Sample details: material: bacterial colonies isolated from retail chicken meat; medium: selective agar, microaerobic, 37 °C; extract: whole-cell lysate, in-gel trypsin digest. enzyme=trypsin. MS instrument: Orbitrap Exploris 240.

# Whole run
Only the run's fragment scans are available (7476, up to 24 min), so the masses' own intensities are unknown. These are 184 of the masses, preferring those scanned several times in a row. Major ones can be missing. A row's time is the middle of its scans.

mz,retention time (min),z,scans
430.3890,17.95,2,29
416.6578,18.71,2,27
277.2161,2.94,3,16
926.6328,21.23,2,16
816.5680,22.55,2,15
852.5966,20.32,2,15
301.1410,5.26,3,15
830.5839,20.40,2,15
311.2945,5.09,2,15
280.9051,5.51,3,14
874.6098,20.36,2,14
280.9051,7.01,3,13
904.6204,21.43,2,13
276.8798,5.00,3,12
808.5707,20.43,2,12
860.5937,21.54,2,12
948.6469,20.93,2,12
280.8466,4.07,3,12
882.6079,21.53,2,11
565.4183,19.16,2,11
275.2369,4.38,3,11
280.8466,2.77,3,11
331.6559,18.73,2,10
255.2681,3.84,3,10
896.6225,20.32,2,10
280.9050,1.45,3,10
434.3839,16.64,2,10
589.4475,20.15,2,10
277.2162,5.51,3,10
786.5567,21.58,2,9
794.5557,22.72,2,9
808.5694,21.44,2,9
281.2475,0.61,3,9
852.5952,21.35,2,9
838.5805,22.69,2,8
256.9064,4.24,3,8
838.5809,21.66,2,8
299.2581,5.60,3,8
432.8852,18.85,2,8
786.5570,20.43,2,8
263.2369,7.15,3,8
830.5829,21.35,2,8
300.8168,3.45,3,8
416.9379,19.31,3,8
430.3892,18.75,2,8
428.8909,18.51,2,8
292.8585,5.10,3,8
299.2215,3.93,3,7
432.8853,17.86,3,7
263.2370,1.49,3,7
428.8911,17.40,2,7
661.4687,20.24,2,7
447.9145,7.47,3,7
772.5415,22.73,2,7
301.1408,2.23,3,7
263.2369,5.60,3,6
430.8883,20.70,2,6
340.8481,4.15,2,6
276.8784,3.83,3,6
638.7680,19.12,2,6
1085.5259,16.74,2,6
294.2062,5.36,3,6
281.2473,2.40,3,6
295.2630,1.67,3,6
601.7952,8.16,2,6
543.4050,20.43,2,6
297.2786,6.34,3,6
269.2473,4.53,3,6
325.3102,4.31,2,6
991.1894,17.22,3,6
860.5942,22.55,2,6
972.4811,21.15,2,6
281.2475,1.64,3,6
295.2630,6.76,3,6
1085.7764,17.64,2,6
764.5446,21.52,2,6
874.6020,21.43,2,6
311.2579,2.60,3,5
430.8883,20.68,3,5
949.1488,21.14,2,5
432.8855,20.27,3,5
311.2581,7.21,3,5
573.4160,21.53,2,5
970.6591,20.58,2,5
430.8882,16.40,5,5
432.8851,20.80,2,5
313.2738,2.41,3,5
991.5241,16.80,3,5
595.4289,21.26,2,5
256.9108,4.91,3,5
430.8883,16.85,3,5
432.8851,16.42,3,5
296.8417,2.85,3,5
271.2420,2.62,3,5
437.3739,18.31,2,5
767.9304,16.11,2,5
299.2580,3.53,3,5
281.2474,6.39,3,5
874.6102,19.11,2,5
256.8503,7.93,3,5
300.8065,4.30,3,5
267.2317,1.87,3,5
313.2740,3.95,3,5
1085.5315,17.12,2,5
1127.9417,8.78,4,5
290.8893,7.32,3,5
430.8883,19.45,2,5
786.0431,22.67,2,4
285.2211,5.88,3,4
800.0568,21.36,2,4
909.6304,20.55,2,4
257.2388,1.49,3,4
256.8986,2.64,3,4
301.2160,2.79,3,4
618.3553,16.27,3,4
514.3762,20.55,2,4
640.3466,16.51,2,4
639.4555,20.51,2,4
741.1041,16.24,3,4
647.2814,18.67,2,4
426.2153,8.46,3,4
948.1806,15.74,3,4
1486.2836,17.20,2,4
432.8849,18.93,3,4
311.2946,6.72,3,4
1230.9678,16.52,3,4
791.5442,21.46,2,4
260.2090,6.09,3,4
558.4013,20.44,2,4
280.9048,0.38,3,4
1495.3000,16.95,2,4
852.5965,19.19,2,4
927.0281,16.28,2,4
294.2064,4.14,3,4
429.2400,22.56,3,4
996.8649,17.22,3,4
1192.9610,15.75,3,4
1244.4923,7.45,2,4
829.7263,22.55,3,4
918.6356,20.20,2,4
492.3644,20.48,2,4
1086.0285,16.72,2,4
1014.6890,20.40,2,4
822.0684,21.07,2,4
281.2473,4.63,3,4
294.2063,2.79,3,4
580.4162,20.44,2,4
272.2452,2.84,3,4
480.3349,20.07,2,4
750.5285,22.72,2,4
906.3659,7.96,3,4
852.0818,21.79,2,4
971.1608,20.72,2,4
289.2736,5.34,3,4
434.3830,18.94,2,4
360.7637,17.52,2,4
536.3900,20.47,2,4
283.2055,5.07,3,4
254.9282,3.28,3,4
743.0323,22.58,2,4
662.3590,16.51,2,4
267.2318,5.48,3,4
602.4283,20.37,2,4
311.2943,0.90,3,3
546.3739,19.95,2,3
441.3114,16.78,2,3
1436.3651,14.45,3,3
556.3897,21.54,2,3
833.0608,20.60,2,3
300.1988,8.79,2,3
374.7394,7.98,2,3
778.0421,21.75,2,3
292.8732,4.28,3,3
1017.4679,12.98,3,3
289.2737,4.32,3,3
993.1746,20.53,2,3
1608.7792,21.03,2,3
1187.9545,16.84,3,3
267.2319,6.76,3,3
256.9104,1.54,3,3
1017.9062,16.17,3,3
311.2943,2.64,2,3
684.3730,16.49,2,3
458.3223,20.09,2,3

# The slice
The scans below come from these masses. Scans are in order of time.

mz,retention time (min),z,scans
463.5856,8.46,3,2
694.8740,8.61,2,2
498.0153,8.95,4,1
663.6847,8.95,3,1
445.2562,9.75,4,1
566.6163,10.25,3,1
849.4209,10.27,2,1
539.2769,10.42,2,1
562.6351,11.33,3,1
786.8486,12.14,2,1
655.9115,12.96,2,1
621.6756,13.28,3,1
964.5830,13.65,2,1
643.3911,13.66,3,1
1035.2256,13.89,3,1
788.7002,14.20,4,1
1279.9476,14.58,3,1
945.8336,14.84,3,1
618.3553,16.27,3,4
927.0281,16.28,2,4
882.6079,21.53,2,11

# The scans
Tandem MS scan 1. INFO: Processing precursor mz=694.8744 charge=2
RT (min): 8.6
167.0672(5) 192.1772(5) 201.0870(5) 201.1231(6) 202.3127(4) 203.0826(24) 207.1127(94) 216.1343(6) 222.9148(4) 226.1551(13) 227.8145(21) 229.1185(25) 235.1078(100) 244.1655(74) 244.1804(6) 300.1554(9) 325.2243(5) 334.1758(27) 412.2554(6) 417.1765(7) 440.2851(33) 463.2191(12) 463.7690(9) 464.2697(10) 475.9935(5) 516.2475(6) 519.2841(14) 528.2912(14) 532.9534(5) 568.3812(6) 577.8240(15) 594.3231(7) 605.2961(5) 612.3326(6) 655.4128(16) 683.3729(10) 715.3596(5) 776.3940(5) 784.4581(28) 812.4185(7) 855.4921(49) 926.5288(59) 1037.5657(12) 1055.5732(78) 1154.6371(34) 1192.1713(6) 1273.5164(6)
Proposed sequence: SFVEAAESKPVPK
P(correct): 0.99
Ions assigned: 201.0870 (internal-EA), 201.1231 (internal-VE-CO), 207.1127 (a2), 216.1343 (internal-SK), 226.1551 (y2-H2O), 229.1185 (internal-VE), 235.1078 (b2), 244.1655 (y2), 300.1554 (internal-VEA), 325.2243 (y3-H2O), 334.1758 (b3), 412.2554 (internal-SKPV), 440.2851 (y4), 463.2191 (b4), 463.7690 (y9²⁺), 464.2697 (y9²⁺+i), 516.2475 (b5-H2O), 519.2841 (y10-H2O²⁺), 528.2912 (y10²⁺), 568.3812 (y5), 577.8240 (y11²⁺), 605.2961 (b6), 655.4128 (y6), 784.4581 (y7), 855.4921 (y8), 926.5288 (y9), 1037.5657 (y10-H2O), 1055.5732 (y10), 1154.6371 (y11)

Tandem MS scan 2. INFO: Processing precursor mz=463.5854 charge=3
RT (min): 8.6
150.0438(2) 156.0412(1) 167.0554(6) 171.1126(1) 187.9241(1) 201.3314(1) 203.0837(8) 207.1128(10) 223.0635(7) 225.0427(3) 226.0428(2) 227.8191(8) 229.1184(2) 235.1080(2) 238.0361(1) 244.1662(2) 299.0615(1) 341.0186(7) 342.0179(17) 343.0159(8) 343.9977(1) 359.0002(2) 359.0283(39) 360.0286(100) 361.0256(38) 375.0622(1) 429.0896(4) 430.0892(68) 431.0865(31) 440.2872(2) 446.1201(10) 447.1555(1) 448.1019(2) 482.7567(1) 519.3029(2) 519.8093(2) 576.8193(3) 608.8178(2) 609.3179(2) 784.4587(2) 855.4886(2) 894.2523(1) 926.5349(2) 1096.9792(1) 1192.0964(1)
Same neutral mass as scan 1, at another charge and at about the same time. Recurring here: that scan's b2, y2, y4, y7, y8 and y9.
Proposed sequence: SFVEAAESKPVPK
P(correct): 0.90
Ions assigned: 207.1128 (a2), 235.1080 (b2), 244.1662 (y2), 440.2872 (y4), 784.4587 (y7), 855.4886 (y8), 926.5349 (y9)

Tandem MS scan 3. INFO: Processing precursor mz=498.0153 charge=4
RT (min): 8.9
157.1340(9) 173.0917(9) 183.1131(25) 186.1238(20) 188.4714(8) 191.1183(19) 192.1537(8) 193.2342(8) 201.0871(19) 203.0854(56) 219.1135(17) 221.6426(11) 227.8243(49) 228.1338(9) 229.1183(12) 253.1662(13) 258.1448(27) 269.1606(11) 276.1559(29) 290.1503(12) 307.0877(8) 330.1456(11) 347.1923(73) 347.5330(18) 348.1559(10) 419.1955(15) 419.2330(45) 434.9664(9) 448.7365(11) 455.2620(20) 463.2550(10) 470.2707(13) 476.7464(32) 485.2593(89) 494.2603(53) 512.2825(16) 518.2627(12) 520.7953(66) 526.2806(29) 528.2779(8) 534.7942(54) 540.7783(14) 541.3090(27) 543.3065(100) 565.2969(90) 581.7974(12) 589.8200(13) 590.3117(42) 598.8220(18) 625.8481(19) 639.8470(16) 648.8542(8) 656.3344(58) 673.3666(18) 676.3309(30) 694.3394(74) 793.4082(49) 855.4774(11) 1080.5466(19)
Proposed sequence: LREAADKANVQVEAFAEK
P(correct): 0.99
Ions assigned: 173.0917 (internal-EA-CO), 191.1183 (b3-H2O²⁺), 201.0871 (internal-EA), 219.1135 (internal-AF), 228.1338 (internal-VQ), 229.1183 (internal-VE), 253.1662 (b2-NH3), 258.1448 (y2-H2O), 276.1559 (y2), 290.1503 (internal-AFA), 330.1456 (internal-EAF-H2O), 347.1923 (y3), 348.1559 (internal-EAF), 419.1955 (internal-EAFA), 419.2330 (b8-H2O²⁺), 470.2707 (b4), 476.7464 (b9-NH3²⁺), 485.2593 (b9²⁺), 494.2603 (y4), 526.2806 (b10-NH3²⁺), 534.7942 (b10²⁺), 541.3090 (b5), 565.2969 (y5), 589.8200 (b11-H2O²⁺), 590.3117 (b11-NH3²⁺), 598.8220 (b11²⁺), 639.8470 (b12-NH3²⁺), 656.3344 (b6), 676.3309 (y6-H2O), 694.3394 (y6), 793.4082 (y7)

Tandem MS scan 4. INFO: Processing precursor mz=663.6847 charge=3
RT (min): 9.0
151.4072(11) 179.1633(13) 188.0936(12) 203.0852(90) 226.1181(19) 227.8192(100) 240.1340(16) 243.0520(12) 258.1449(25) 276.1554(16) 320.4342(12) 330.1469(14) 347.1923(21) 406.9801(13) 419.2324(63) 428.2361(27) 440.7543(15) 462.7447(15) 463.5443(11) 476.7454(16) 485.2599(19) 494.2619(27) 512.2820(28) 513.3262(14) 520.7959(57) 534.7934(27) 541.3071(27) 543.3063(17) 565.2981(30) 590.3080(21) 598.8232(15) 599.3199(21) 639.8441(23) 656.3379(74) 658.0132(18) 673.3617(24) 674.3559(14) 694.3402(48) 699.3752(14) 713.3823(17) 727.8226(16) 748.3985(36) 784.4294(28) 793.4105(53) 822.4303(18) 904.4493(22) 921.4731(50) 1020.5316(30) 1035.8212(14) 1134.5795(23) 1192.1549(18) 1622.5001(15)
Same neutral mass as scan 3, in a different charge state and at about the same time. Shared peaks include scan 3's b10²⁺, b11²⁺, y2, y3, y4, y5, y6 and y7.
Proposed sequence: LREAADKANVQVEAFAEK
P(correct): 0.99
Ions assigned: 258.1449 (y2-H2O), 276.1554 (y2), 347.1923 (y3), 419.2324 (b8-H2O²⁺), 428.2361 (b8²⁺), 476.7454 (b9-NH3²⁺), 485.2599 (b9²⁺), 494.2619 (y4), 534.7934 (b10²⁺), 541.3071 (b5), 565.2981 (y5), 590.3080 (b11-NH3²⁺), 598.8232 (b11²⁺), 599.3199 (b11²⁺+i), 639.8441 (b12-NH3²⁺), 656.3379 (b6), 658.0132 (precursor-NH3³⁺), 694.3402 (y6), 748.3985 (b14²⁺), 784.4294 (b7), 793.4105 (y7), 904.4493 (y8-NH3), 921.4731 (y8), 1020.5316 (y9), 1134.5795 (y10)

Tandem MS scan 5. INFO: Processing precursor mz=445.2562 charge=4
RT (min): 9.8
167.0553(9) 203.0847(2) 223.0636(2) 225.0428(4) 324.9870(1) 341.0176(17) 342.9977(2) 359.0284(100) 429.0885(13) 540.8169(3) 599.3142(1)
Proposed sequence: RIEEAVALRDHLLSR
P(correct): 0.60
Ions assigned: 540.8169 (y9²⁺), 599.3142 (b5)

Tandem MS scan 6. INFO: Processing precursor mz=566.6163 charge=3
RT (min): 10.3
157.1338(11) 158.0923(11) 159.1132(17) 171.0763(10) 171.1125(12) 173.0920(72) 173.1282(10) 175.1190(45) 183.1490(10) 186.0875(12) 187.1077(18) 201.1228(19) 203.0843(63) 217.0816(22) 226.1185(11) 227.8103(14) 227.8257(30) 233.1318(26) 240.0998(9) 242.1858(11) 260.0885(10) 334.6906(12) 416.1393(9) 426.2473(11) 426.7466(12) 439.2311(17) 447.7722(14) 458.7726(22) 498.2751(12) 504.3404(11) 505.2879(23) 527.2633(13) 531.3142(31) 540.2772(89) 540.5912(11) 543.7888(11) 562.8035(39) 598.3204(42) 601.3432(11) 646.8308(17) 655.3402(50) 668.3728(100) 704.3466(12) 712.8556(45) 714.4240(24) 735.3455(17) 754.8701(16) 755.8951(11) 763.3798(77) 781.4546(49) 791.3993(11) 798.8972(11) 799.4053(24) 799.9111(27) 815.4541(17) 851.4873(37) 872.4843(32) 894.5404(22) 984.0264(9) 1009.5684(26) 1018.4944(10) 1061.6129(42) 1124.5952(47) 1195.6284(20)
Proposed sequence: TATDNADDLIKTYTR
P(correct): 0.99
Ions assigned: 158.0923 (y1-NH3), 173.0920 (b2), 175.1190 (y1), 186.0875 (internal-NA), 217.0816 (internal-TD), 242.1858 (internal-IK), 334.6906 (y5²⁺), 416.1393 (internal-DNAD), 439.2311 (y3), 447.7722 (y7²⁺), 505.2879 (y8²⁺), 540.2772 (y4), 562.8035 (y9²⁺), 598.3204 (y10²⁺), 646.8308 (y11-NH3²⁺), 655.3402 (y11²⁺), 668.3728 (y5), 704.3466 (y12-NH3²⁺), 712.8556 (y12²⁺), 754.8701 (y13-NH3²⁺), 763.3798 (y13²⁺), 781.4546 (y6), 798.8972 (y14²⁺), 894.5404 (y7), 1009.5684 (y8), 1124.5952 (y9), 1195.6284 (y10)

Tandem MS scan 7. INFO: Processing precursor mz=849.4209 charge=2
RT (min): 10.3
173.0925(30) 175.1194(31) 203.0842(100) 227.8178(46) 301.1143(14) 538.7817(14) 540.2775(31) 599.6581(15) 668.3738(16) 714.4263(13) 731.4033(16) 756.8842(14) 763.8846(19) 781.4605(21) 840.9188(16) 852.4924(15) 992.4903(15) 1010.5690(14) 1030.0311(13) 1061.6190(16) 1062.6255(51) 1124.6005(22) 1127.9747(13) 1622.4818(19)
Same neutral mass as scan 6, at another charge and at about the same time. Shared peaks include scan 6's b2, y1, y4, y5, y6 and y9.
Proposed sequence: TATDNADDLIKTYTR
P(correct): 0.90
Ions assigned: 173.0925 (b2), 175.1194 (y1), 301.1143 (internal-DNA), 540.2775 (y4), 668.3738 (y5), 781.4605 (y6), 1124.6005 (y9)

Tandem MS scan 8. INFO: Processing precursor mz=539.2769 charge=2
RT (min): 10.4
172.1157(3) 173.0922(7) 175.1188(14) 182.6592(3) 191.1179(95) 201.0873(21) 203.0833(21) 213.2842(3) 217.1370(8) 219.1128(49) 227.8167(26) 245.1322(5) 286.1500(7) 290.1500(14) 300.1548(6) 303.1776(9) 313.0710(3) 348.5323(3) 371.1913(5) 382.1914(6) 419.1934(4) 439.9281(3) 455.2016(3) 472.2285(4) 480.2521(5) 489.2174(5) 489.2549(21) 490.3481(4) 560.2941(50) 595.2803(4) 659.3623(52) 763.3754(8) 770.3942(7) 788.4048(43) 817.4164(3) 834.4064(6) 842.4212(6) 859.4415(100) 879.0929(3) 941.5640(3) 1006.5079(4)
Proposed sequence: AFAEVAWQR
P(correct): 0.99
Ions assigned: 173.0922 (internal-AE-CO), 175.1188 (y1), 191.1179 (a2), 201.0873 (internal-AE), 219.1128 (b2), 286.1500 (y2-NH3), 290.1500 (b3), 300.1548 (internal-AEV), 303.1776 (y2), 371.1913 (internal-AEVA), 419.1934 (b4), 472.2285 (y3-NH3), 489.2549 (y3), 560.2941 (y4), 659.3623 (y5), 770.3942 (y6-H2O), 788.4048 (y6), 842.4212 (y7-NH3), 859.4415 (y7), 1006.5079 (y8)

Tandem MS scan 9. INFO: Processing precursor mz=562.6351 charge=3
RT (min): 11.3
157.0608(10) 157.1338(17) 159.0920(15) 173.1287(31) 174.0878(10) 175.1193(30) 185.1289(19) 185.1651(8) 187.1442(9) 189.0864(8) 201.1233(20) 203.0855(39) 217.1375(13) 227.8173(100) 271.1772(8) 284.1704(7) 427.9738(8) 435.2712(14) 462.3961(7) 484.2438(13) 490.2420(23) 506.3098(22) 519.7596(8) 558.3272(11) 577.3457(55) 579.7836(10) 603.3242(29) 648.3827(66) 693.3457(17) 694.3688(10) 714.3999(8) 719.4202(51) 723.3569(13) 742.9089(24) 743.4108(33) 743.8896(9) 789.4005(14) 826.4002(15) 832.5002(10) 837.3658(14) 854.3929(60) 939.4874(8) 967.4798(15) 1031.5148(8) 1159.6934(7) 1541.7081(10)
Proposed sequence: NSGPRPGGMLAAAAFLR
P(correct): 0.99
Ions assigned: 157.1338 (internal-LA-CO), 174.0878 (a2), 175.1193 (y1), 185.1289 (internal-LA), 271.1772 (y2-NH3), 435.2712 (y3), 484.2438 (b10²⁺), 506.3098 (y4), 519.7596 (b11²⁺), 577.3457 (y5), 648.3827 (y6), 714.3999 (y14²⁺), 719.4202 (y7), 723.3569 (b8), 742.9089 (y15²⁺), 743.4108 (y15²⁺+i), 826.4002 (a9), 832.5002 (y8), 837.3658 (b9-NH3), 854.3929 (b9), 939.4874 (a10), 967.4798 (b10)

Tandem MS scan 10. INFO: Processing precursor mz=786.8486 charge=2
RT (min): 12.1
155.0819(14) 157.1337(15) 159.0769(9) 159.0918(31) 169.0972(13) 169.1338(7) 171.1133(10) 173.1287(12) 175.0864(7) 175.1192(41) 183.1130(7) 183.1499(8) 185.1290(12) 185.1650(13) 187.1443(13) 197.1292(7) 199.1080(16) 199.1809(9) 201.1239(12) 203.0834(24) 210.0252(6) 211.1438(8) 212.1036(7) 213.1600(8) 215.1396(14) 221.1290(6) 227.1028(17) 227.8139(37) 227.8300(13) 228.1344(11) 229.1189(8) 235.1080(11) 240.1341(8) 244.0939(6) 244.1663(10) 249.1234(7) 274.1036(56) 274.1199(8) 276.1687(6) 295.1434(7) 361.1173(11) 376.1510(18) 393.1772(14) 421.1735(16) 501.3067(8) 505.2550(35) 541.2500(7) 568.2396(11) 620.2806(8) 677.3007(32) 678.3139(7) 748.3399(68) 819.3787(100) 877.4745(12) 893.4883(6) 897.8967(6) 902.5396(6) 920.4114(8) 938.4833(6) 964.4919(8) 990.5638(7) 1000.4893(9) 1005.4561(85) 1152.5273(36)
Proposed sequence: TGDFFWAAGDQMAR
P(correct): 0.99
Ions assigned: 159.0769 (b2), 159.0918 (immonium W), 175.1192 (y1), 203.0834 (internal-MA), 244.0939 (internal-DQ), 274.1036 (b3), 295.1434 (internal-FF), 393.1772 (a4), 421.1735 (b4), 505.2550 (y4), 568.2396 (b5), 620.2806 (y5), 677.3007 (y6), 748.3399 (y7), 819.3787 (y8), 1005.4561 (y9), 1152.5273 (y10)

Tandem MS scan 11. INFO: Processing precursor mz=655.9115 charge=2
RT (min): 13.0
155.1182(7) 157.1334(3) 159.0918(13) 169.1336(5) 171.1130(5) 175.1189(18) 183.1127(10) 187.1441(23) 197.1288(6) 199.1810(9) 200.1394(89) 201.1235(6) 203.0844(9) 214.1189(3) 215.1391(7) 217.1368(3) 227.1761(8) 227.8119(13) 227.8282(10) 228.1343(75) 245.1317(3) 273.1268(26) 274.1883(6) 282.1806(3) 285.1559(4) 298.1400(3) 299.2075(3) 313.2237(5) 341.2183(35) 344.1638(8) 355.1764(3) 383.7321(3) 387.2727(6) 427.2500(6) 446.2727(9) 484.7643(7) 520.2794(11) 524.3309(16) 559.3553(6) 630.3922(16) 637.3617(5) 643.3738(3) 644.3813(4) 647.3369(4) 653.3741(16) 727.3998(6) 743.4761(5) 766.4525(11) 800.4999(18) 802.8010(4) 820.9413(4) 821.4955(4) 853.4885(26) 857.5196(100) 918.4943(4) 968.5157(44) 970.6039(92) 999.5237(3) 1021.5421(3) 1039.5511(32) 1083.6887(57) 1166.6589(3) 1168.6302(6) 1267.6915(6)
Proposed sequence: NIILGGLALGLTR
P(correct): 0.99
Ions assigned: 171.1130 (internal-LG), 175.1189 (y1), 187.1441 (internal-LT-CO), 197.1288 (internal-LT-H2O), 199.1810 (internal-II-CO), 200.1394 (a2), 215.1391 (internal-LT), 227.1761 (internal-II), 228.1343 (b2), 313.2237 (a3), 341.2183 (b3), 446.2727 (y4), 559.3553 (y5), 630.3922 (y6), 743.4761 (y7), 800.4999 (y8), 857.5196 (y9), 970.6039 (y10), 1083.6887 (y11)

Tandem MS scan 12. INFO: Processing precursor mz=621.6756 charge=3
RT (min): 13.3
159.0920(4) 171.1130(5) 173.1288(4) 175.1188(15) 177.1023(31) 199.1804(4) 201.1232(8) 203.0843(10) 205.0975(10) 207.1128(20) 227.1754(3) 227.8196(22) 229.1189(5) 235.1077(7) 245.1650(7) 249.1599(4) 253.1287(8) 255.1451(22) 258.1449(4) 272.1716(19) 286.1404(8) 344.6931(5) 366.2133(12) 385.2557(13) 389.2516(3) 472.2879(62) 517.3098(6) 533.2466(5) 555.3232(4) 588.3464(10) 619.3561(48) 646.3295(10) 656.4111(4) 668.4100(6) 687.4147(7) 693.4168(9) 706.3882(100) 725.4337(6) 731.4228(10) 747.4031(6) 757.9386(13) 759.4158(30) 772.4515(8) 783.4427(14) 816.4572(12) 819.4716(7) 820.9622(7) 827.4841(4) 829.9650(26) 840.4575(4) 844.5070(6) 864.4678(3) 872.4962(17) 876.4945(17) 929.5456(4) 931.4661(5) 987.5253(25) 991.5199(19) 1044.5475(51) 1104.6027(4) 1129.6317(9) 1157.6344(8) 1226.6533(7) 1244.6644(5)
Proposed sequence: GFDGRLLIDGLSFSLPR
P(correct): 0.99
Ions assigned: 171.1130 (internal-GL), 173.1288 (internal-LS-CO), 175.1188 (y1), 177.1023 (a2), 199.1804 (internal-LL-CO), 201.1232 (internal-LS), 205.0975 (b2), 207.1128 (internal-SF-CO), 227.1754 (internal-LL), 229.1189 (internal-ID), 235.1077 (internal-SF), 255.1451 (y2-NH3), 258.1449 (internal-GLS), 272.1716 (y2), 286.1404 (internal-IDG), 344.6931 (y6-H2O²⁺), 385.2557 (y3), 472.2879 (y4), 533.2466 (b5), 619.3561 (y5), 646.3295 (b6), 706.3882 (y6), 731.4228 (a7), 759.4158 (b7), 772.4515 (y14²⁺), 819.4716 (y7), 820.9622 (y15-H2O²⁺), 829.9650 (y15²⁺), 844.5070 (a8), 872.4962 (b8), 876.4945 (y8), 987.5253 (b9), 991.5199 (y9), 1044.5475 (b10), 1104.6027 (y10), 1129.6317 (a11), 1157.6344 (b11), 1226.6533 (b12-H2O), 1244.6644 (b12)

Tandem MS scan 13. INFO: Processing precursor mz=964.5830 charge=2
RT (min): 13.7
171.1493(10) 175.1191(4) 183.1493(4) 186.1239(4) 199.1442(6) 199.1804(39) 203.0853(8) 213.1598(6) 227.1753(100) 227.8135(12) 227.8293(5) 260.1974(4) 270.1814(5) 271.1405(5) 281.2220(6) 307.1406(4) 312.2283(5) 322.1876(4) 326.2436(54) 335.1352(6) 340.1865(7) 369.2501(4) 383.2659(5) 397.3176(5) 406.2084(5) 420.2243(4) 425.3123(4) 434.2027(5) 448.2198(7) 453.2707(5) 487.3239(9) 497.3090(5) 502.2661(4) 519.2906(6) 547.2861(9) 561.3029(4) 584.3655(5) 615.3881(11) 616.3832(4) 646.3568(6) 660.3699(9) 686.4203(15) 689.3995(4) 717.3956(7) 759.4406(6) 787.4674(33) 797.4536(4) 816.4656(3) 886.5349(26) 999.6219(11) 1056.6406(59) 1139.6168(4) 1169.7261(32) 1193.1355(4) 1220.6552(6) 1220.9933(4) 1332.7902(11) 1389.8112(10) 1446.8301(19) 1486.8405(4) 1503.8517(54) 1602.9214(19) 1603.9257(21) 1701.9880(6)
Proposed sequence: ILVVGGGYLGLVTAQNLLK
P(correct): 0.99
Ions assigned: 171.1493 (internal-VV-CO), 199.1442 (internal-VV), 199.1804 (a2), 213.1598 (internal-LV), 227.1753 (b2), 260.1974 (y2), 270.1814 (internal-GLV), 271.1405 (internal-VGGG), 312.2283 (internal-LVV), 326.2436 (b3), 335.1352 (internal-GGGY), 369.2501 (internal-LVVG), 383.2659 (internal-LGLV), 397.3176 (a4), 425.3123 (b4), 487.3239 (y4), 615.3881 (y5), 686.4203 (y6), 759.4406 (b8), 787.4674 (y7), 886.5349 (y8), 999.6219 (y9), 1056.6406 (y10), 1169.7261 (y11), 1332.7902 (y12), 1389.8112 (y13), 1446.8301 (y14), 1503.8517 (y15), 1602.9214 (y16), 1603.9257 (y16+i), 1701.9880 (y17)

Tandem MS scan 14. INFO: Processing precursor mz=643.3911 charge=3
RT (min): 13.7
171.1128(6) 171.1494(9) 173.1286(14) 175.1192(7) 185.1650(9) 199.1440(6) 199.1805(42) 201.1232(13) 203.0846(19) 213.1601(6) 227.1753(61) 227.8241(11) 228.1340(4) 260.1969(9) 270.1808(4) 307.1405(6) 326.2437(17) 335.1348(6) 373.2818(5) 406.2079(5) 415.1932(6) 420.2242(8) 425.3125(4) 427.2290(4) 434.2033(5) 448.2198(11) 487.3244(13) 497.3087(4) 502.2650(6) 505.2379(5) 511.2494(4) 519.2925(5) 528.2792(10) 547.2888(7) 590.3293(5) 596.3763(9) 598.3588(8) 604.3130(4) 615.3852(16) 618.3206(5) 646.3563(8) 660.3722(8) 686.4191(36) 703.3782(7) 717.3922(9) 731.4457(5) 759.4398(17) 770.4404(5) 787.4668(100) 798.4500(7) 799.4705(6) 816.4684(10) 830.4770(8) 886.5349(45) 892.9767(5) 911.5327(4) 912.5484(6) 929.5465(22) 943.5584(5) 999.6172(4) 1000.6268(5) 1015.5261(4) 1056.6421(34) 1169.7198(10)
Same neutral mass as scan 13, in a different charge state and at about the same time. The peaks in common include scan 13's y4, y5, y6, y7, y8, y9, y10 and y11.
Proposed sequence: ILVVGGGYLGLVTAQNLLK
P(correct): 0.99
Ions assigned: 171.1128 (internal-LG), 171.1494 (internal-VV-CO), 173.1286 (internal-VT-CO), 185.1650 (internal-LV-CO), 199.1440 (internal-VV), 199.1805 (a2), 201.1232 (internal-VT), 213.1601 (internal-LV), 227.1753 (b2), 228.1340 (internal-NL), 260.1969 (y2), 270.1808 (internal-GLV), 326.2437 (b3), 335.1348 (internal-GGGY), 373.2818 (y3), 415.1932 (internal-TAQN), 425.3125 (b4), 427.2290 (internal-AQNL), 487.3244 (y4), 596.3763 (b7), 598.3588 (y5-NH3), 615.3852 (y5), 686.4191 (y6), 731.4457 (a8), 759.4398 (b8), 770.4404 (y7-NH3), 787.4668 (y7), 886.5349 (y8), 911.5327 (b10-H2O), 929.5465 (b10), 999.6172 (y9), 1000.6268 (y9+i), 1056.6421 (y10), 1169.7198 (y11)

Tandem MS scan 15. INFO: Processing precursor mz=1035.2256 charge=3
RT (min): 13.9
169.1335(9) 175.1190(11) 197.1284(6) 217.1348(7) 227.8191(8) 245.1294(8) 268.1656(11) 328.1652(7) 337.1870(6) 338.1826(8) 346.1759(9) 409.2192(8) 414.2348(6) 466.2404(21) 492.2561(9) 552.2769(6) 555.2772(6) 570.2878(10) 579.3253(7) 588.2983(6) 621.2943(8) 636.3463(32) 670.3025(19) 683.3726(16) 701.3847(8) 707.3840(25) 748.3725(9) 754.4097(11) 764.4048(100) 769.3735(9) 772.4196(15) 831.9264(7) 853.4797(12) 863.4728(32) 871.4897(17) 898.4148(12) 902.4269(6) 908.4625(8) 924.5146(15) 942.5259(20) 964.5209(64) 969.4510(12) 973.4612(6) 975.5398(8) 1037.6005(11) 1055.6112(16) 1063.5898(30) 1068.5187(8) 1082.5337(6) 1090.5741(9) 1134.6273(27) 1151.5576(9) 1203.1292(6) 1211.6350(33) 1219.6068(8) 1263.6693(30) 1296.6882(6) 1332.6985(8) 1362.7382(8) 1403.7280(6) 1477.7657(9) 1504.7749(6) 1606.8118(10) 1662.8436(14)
Proposed sequence: ALTGASSIAVALPVSSAEDVEAVTVGAGLGAYR picked at isotope +1
P(correct): 0.99
Ions assigned: 169.1335 (internal-PV-CO), 175.1190 (y1), 197.1284 (internal-PV), 268.1656 (b3-H2O), 338.1826 (y2), 409.2192 (y3), 414.2348 (b5), 466.2404 (y4), 570.2878 (b7-H2O), 579.3253 (y5), 588.2983 (b7), 636.3463 (y6), 683.3726 (b8-H2O), 701.3847 (b8), 707.3840 (y7), 754.4097 (b9-H2O), 764.4048 (y8), 772.4196 (b9), 853.4797 (b10-H2O), 863.4728 (y9), 871.4897 (b10), 924.5146 (b11-H2O), 942.5259 (b11), 964.5209 (y10), 1037.6005 (b12-H2O), 1055.6112 (b12), 1063.5898 (y11), 1134.6273 (y12), 1263.6693 (y13), 1362.7382 (y14), 1477.7657 (y15), 1606.8118 (y16)

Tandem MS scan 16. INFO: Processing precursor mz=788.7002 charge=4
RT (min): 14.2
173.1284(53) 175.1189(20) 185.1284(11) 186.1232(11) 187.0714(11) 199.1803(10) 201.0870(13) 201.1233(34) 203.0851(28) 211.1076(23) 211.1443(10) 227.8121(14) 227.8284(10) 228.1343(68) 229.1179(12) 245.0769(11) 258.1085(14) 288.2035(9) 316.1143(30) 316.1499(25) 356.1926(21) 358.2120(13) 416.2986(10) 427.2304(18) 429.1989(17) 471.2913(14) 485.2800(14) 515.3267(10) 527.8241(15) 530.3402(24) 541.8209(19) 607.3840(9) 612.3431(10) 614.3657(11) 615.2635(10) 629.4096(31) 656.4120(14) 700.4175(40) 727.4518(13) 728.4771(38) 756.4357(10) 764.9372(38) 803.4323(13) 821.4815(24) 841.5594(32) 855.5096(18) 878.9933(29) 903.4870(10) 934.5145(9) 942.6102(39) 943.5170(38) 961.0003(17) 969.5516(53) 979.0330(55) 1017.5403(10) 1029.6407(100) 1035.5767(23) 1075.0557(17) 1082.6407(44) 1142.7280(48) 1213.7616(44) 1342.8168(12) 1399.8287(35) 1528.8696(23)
Proposed sequence: VQQAGKPLFIIAEDIEGEALSTLVVNKLR
P(correct): 0.99
Ions assigned: 173.1284 (internal-LS-CO), 175.1189 (y1), 185.1284 (internal-IA), 186.1232 (internal-GK), 187.0714 (internal-EG), 201.0870 (internal-AE), 201.1233 (internal-LS), 211.1076 (b2-NH3), 211.1443 (internal-PL), 228.1343 (b2), 229.1179 (internal-DI), 245.0769 (internal-ED), 258.1085 (internal-GEA), 288.2035 (y2), 316.1143 (internal-AED), 356.1926 (b3), 358.2120 (internal-PLF), 416.2986 (y3), 427.2304 (b4), 429.1989 (internal-IAED), 485.2800 (b9²⁺), 515.3267 (y9²⁺), 530.3402 (y4), 541.8209 (b10²⁺), 607.3840 (y11²⁺), 612.3431 (b6), 629.4096 (y5), 700.4175 (y13²⁺), 728.4771 (y6), 764.9372 (y14²⁺), 821.4815 (y15²⁺), 841.5594 (y7), 878.9933 (y16²⁺), 934.5145 (y17-H2O²⁺), 942.6102 (y8), 943.5170 (y17²⁺), 961.0003 (b18-H2O²⁺), 969.5516 (b9), 979.0330 (y18²⁺), 1029.6407 (y9), 1035.5767 (y19²⁺), 1082.6407 (b10), 1142.7280 (y10), 1213.7616 (y11), 1342.8168 (y12), 1399.8287 (y13), 1528.8696 (y14)

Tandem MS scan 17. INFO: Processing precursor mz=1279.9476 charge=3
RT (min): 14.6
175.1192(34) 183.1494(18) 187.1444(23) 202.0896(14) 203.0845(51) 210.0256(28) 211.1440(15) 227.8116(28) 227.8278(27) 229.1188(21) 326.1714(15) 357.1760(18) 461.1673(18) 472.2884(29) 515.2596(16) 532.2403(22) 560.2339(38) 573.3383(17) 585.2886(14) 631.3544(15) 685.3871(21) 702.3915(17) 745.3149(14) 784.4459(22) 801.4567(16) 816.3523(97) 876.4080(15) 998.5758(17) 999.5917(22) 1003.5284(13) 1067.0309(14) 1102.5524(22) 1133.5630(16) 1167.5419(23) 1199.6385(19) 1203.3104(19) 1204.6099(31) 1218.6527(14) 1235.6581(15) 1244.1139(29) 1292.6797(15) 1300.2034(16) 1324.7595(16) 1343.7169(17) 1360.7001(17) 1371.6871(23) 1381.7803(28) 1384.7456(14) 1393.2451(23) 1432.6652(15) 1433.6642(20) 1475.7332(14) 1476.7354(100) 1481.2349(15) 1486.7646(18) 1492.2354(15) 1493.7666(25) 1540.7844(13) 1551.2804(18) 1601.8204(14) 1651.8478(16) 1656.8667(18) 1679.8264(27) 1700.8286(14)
Proposed sequence: FGLDMTVLNPNEDAVDQSLVGFDGVAMSGGDLTPLSR
P(correct): 0.90
Ions assigned: 175.1192 (y1), 472.2884 (y4), 573.3383 (y5), 801.4567 (y7), 1102.5524 (y22-H2O²⁺), 1133.5630 (y11), 1204.6099 (y12), 1360.7001 (y14), 1475.7332 (y15), 1481.2349 (y29²⁺), 1679.8264 (y17)

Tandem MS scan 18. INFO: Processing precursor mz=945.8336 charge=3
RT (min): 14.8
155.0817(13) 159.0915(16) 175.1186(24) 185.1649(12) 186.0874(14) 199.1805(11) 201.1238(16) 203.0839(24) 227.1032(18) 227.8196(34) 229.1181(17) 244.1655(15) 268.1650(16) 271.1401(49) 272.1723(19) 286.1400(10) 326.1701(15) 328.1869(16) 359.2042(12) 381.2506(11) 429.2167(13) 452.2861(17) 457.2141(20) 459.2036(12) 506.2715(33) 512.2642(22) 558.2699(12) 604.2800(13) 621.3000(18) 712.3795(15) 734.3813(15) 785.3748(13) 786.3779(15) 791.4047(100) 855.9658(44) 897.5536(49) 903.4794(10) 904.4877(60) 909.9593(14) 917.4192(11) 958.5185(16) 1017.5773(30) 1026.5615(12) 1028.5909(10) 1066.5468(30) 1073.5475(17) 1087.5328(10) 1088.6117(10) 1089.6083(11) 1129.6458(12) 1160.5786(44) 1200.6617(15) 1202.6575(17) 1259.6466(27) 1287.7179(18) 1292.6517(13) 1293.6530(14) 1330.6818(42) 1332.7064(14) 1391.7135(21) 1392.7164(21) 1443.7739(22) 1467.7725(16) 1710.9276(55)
Proposed sequence: GQYWIHPALPEVIENALLGLDFSPR
P(correct): 0.99
Ions assigned: 159.0915 (immonium W), 175.1186 (y1), 186.0874 (b2), 272.1723 (y2), 286.1400 (internal-GLD), 326.1701 (internal-PEV), 359.2042 (y3), 506.2715 (y4), 604.2800 (y5-NH3), 621.3000 (y5), 734.3813 (y6), 785.3748 (b6), 791.4047 (y7), 904.4877 (y8), 909.9593 (b16²⁺), 1017.5773 (y9), 1066.5468 (b9), 1088.6117 (y10), 1089.6083 (y10+i), 1202.6575 (y11), 1292.6517 (b11), 1293.6530 (b11+i), 1391.7135 (b12), 1392.7164 (b12+i)

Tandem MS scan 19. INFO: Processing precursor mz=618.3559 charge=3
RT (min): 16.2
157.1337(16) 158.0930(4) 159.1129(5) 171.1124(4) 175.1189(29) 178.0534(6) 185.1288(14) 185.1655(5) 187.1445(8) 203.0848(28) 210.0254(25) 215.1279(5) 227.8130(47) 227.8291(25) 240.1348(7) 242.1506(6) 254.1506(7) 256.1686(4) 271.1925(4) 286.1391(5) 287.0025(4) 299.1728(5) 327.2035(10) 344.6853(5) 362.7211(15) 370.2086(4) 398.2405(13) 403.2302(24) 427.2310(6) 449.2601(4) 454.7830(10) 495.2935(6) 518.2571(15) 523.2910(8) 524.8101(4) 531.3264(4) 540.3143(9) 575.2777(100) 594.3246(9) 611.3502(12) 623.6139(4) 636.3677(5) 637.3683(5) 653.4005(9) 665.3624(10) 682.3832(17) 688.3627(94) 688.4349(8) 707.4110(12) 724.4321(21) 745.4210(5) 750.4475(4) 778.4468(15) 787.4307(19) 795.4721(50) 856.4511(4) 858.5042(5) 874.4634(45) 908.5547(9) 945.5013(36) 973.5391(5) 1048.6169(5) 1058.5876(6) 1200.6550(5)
Proposed sequence: IAGLNALAAIASVIGDLDR
P(correct): 0.99
Ions assigned: 157.1337 (a2), 158.0930 (y1-NH3), 171.1124 (internal-GL), 175.1189 (y1), 185.1288 (b2), 242.1506 (b3), 286.1391 (internal-IGD), 299.1728 (internal-LNA), 327.2035 (internal-ALAA), 344.6853 (y6²⁺), 370.2086 (internal-NALA), 403.2302 (y3), 518.2571 (y4), 523.2910 (b6-NH3), 540.3143 (b6), 575.2777 (y5), 636.3677 (b7-NH3), 653.4005 (b7), 688.3627 (y6), 707.4110 (b8-NH3), 724.4321 (b8), 778.4468 (b9-NH3), 787.4307 (y7), 795.4721 (b9), 856.4511 (y8-H2O), 874.4634 (y8), 908.5547 (b10), 945.5013 (y9), 1048.6169 (b12-H2O), 1058.5876 (y10), 1200.6550 (y12)

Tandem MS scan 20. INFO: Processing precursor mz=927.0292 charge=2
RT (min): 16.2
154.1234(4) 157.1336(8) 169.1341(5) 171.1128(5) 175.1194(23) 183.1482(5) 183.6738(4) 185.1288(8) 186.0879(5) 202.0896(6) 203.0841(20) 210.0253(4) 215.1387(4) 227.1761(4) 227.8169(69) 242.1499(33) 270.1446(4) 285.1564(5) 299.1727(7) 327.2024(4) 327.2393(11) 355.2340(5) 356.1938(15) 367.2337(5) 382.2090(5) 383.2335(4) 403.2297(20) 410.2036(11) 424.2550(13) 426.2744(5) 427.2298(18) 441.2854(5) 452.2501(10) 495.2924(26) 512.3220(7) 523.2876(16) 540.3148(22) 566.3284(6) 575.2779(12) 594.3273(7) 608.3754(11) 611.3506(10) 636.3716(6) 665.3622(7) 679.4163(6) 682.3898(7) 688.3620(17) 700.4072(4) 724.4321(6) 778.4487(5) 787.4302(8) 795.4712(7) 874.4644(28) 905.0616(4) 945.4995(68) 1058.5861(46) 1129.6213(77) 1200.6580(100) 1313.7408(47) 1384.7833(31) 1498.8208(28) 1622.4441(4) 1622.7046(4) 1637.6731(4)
The same neutral mass as scan 19, at another charge and at about the same time. Recurring here: that scan's y3, y5, y6, y7, y8, y9, y10 and y12.
Proposed sequence: IAGLNALAAIASVIGDLDR
P(correct): 0.99
Ions assigned: 157.1336 (a2), 171.1128 (internal-GL), 175.1194 (y1), 185.1288 (b2), 186.0879 (internal-NA), 242.1499 (b3), 285.1564 (internal-GLN), 299.1727 (internal-LNA), 327.2024 (internal-ALAA), 327.2393 (a4), 355.2340 (b4), 356.1938 (internal-AGLN), 403.2297 (y3), 452.2501 (b5-NH3), 512.3220 (a6), 523.2876 (b6-NH3), 540.3148 (b6), 575.2779 (y5), 636.3716 (b7-NH3), 688.3620 (y6), 724.4321 (b8), 778.4487 (b9-NH3), 787.4302 (y7), 795.4712 (b9), 874.4644 (y8), 945.4995 (y9), 1058.5861 (y10), 1129.6213 (y11), 1200.6580 (y12), 1313.7408 (y13), 1384.7833 (y14), 1498.8208 (y15)

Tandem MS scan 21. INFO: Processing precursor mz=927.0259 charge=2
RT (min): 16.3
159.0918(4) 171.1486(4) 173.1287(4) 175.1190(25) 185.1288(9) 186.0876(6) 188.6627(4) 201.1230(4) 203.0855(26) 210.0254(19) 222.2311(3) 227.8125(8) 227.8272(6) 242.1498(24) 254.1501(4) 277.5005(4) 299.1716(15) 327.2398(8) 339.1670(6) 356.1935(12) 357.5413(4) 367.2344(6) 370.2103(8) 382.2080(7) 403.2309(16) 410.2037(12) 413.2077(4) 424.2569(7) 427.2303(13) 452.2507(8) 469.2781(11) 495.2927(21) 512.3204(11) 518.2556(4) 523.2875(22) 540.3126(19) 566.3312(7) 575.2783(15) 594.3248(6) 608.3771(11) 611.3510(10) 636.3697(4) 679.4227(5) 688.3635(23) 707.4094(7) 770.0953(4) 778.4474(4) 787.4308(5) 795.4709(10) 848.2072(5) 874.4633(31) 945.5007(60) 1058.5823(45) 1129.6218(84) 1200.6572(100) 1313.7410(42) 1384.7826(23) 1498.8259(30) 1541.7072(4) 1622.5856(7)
The same precursor as scan 20 and at about the same time. Recurring here: scan 20's y8, y9, y10, y11, y12, y13, y14 and y15.
Proposed sequence: IAGLNALAAIASVIGDLDR
P(correct): 0.99
Ions assigned: 175.1190 (y1), 185.1288 (b2), 186.0876 (internal-NA), 242.1498 (b3), 299.1716 (internal-LNA), 356.1935 (internal-AGLN), 370.2103 (internal-NALA), 403.2309 (y3), 452.2507 (b5-NH3), 469.2781 (b5), 512.3204 (a6), 518.2556 (y4), 523.2875 (b6-NH3), 540.3126 (b6), 575.2783 (y5), 636.3697 (b7-NH3), 688.3635 (y6), 707.4094 (b8-NH3), 778.4474 (b9-NH3), 787.4308 (y7), 795.4709 (b9), 874.4633 (y8), 945.5007 (y9), 1058.5823 (y10), 1129.6218 (y11), 1200.6572 (y12), 1313.7410 (y13), 1384.7826 (y14), 1498.8259 (y15)

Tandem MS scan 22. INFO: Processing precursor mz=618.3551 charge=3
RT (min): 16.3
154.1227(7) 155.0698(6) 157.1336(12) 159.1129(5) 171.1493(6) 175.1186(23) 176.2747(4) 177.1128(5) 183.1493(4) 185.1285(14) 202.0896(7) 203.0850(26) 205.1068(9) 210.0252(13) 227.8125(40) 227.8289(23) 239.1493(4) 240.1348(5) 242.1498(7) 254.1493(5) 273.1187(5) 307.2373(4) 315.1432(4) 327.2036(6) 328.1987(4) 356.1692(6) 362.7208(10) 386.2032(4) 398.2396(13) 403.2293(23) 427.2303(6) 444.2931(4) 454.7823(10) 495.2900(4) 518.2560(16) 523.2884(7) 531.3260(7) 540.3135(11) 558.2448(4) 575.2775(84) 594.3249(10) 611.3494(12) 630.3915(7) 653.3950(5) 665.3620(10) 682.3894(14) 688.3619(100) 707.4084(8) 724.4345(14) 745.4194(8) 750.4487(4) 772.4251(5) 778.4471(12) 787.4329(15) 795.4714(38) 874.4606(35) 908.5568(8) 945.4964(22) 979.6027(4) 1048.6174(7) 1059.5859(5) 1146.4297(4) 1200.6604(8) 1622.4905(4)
The same neutral mass as scan 20, in a different charge state and at about the same time. The peaks in common include scan 20's y1, y3, y5, y6, y7, y8, y9 and y12.
Proposed sequence: IAGLNALAAIASVIGDLDR
P(correct): 0.99
Ions assigned: 157.1336 (a2), 175.1186 (y1), 185.1285 (b2), 242.1498 (b3), 273.1187 (y2-NH3), 327.2036 (internal-ALAA), 386.2032 (y3-NH3), 403.2293 (y3), 518.2560 (y4), 523.2884 (b6-NH3), 540.3135 (b6), 575.2775 (y5), 653.3950 (b7), 688.3619 (y6), 707.4084 (b8-NH3), 724.4345 (b8), 778.4471 (b9-NH3), 787.4329 (y7), 795.4714 (b9), 874.4606 (y8), 908.5568 (b10), 945.4964 (y9), 1048.6174 (b12-H2O), 1200.6604 (y12)

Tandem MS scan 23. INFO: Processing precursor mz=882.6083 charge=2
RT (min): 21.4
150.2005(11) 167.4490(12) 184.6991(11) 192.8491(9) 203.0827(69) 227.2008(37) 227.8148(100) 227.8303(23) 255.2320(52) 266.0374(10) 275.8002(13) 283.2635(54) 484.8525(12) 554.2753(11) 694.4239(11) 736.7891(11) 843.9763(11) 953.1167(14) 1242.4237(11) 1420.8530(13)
Proposed sequence: no confident match

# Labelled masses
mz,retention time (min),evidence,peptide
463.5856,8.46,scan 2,SFVEAAESKPVPK
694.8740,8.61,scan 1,SFVEAAESKPVPK
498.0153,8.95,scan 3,LREAADKANVQVEAFAEK
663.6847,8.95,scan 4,LREAADKANVQVEAFAEK
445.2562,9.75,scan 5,RIEEAVALRDHLLSR (uncertain)
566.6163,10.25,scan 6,TATDNADDLIKTYTR
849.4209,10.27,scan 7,TATDNADDLIKTYTR
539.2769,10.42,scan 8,AFAEVAWQR
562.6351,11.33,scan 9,NSGPRPGGMLAAAAFLR
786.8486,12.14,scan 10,TGDFFWAAGDQMAR
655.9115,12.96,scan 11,NIILGGLALGLTR
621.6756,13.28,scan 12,GFDGRLLIDGLSFSLPR
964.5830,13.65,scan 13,ILVVGGGYLGLVTAQNLLK
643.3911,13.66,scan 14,ILVVGGGYLGLVTAQNLLK
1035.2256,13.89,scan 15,ALTGASSIAVALPVSSAEDVEAVTVGAGLGAYR picked at isotope +1
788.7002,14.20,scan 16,VQQAGKPLFIIAEDIEGEALSTLVVNKLR
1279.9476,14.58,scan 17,FGLDMTVLNPNEDAVDQSLVGFDGVAMSGGDLTPLSR
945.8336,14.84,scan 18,GQYWIHPALPEVIENALLGLDFSPR
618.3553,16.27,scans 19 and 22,IAGLNALAAIASVIGDLDR
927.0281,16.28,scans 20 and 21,IAGLNALAAIASVIGDLDR
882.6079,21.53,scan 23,"likely an ethoxylated polymer, one of a series with steps of C2H4O"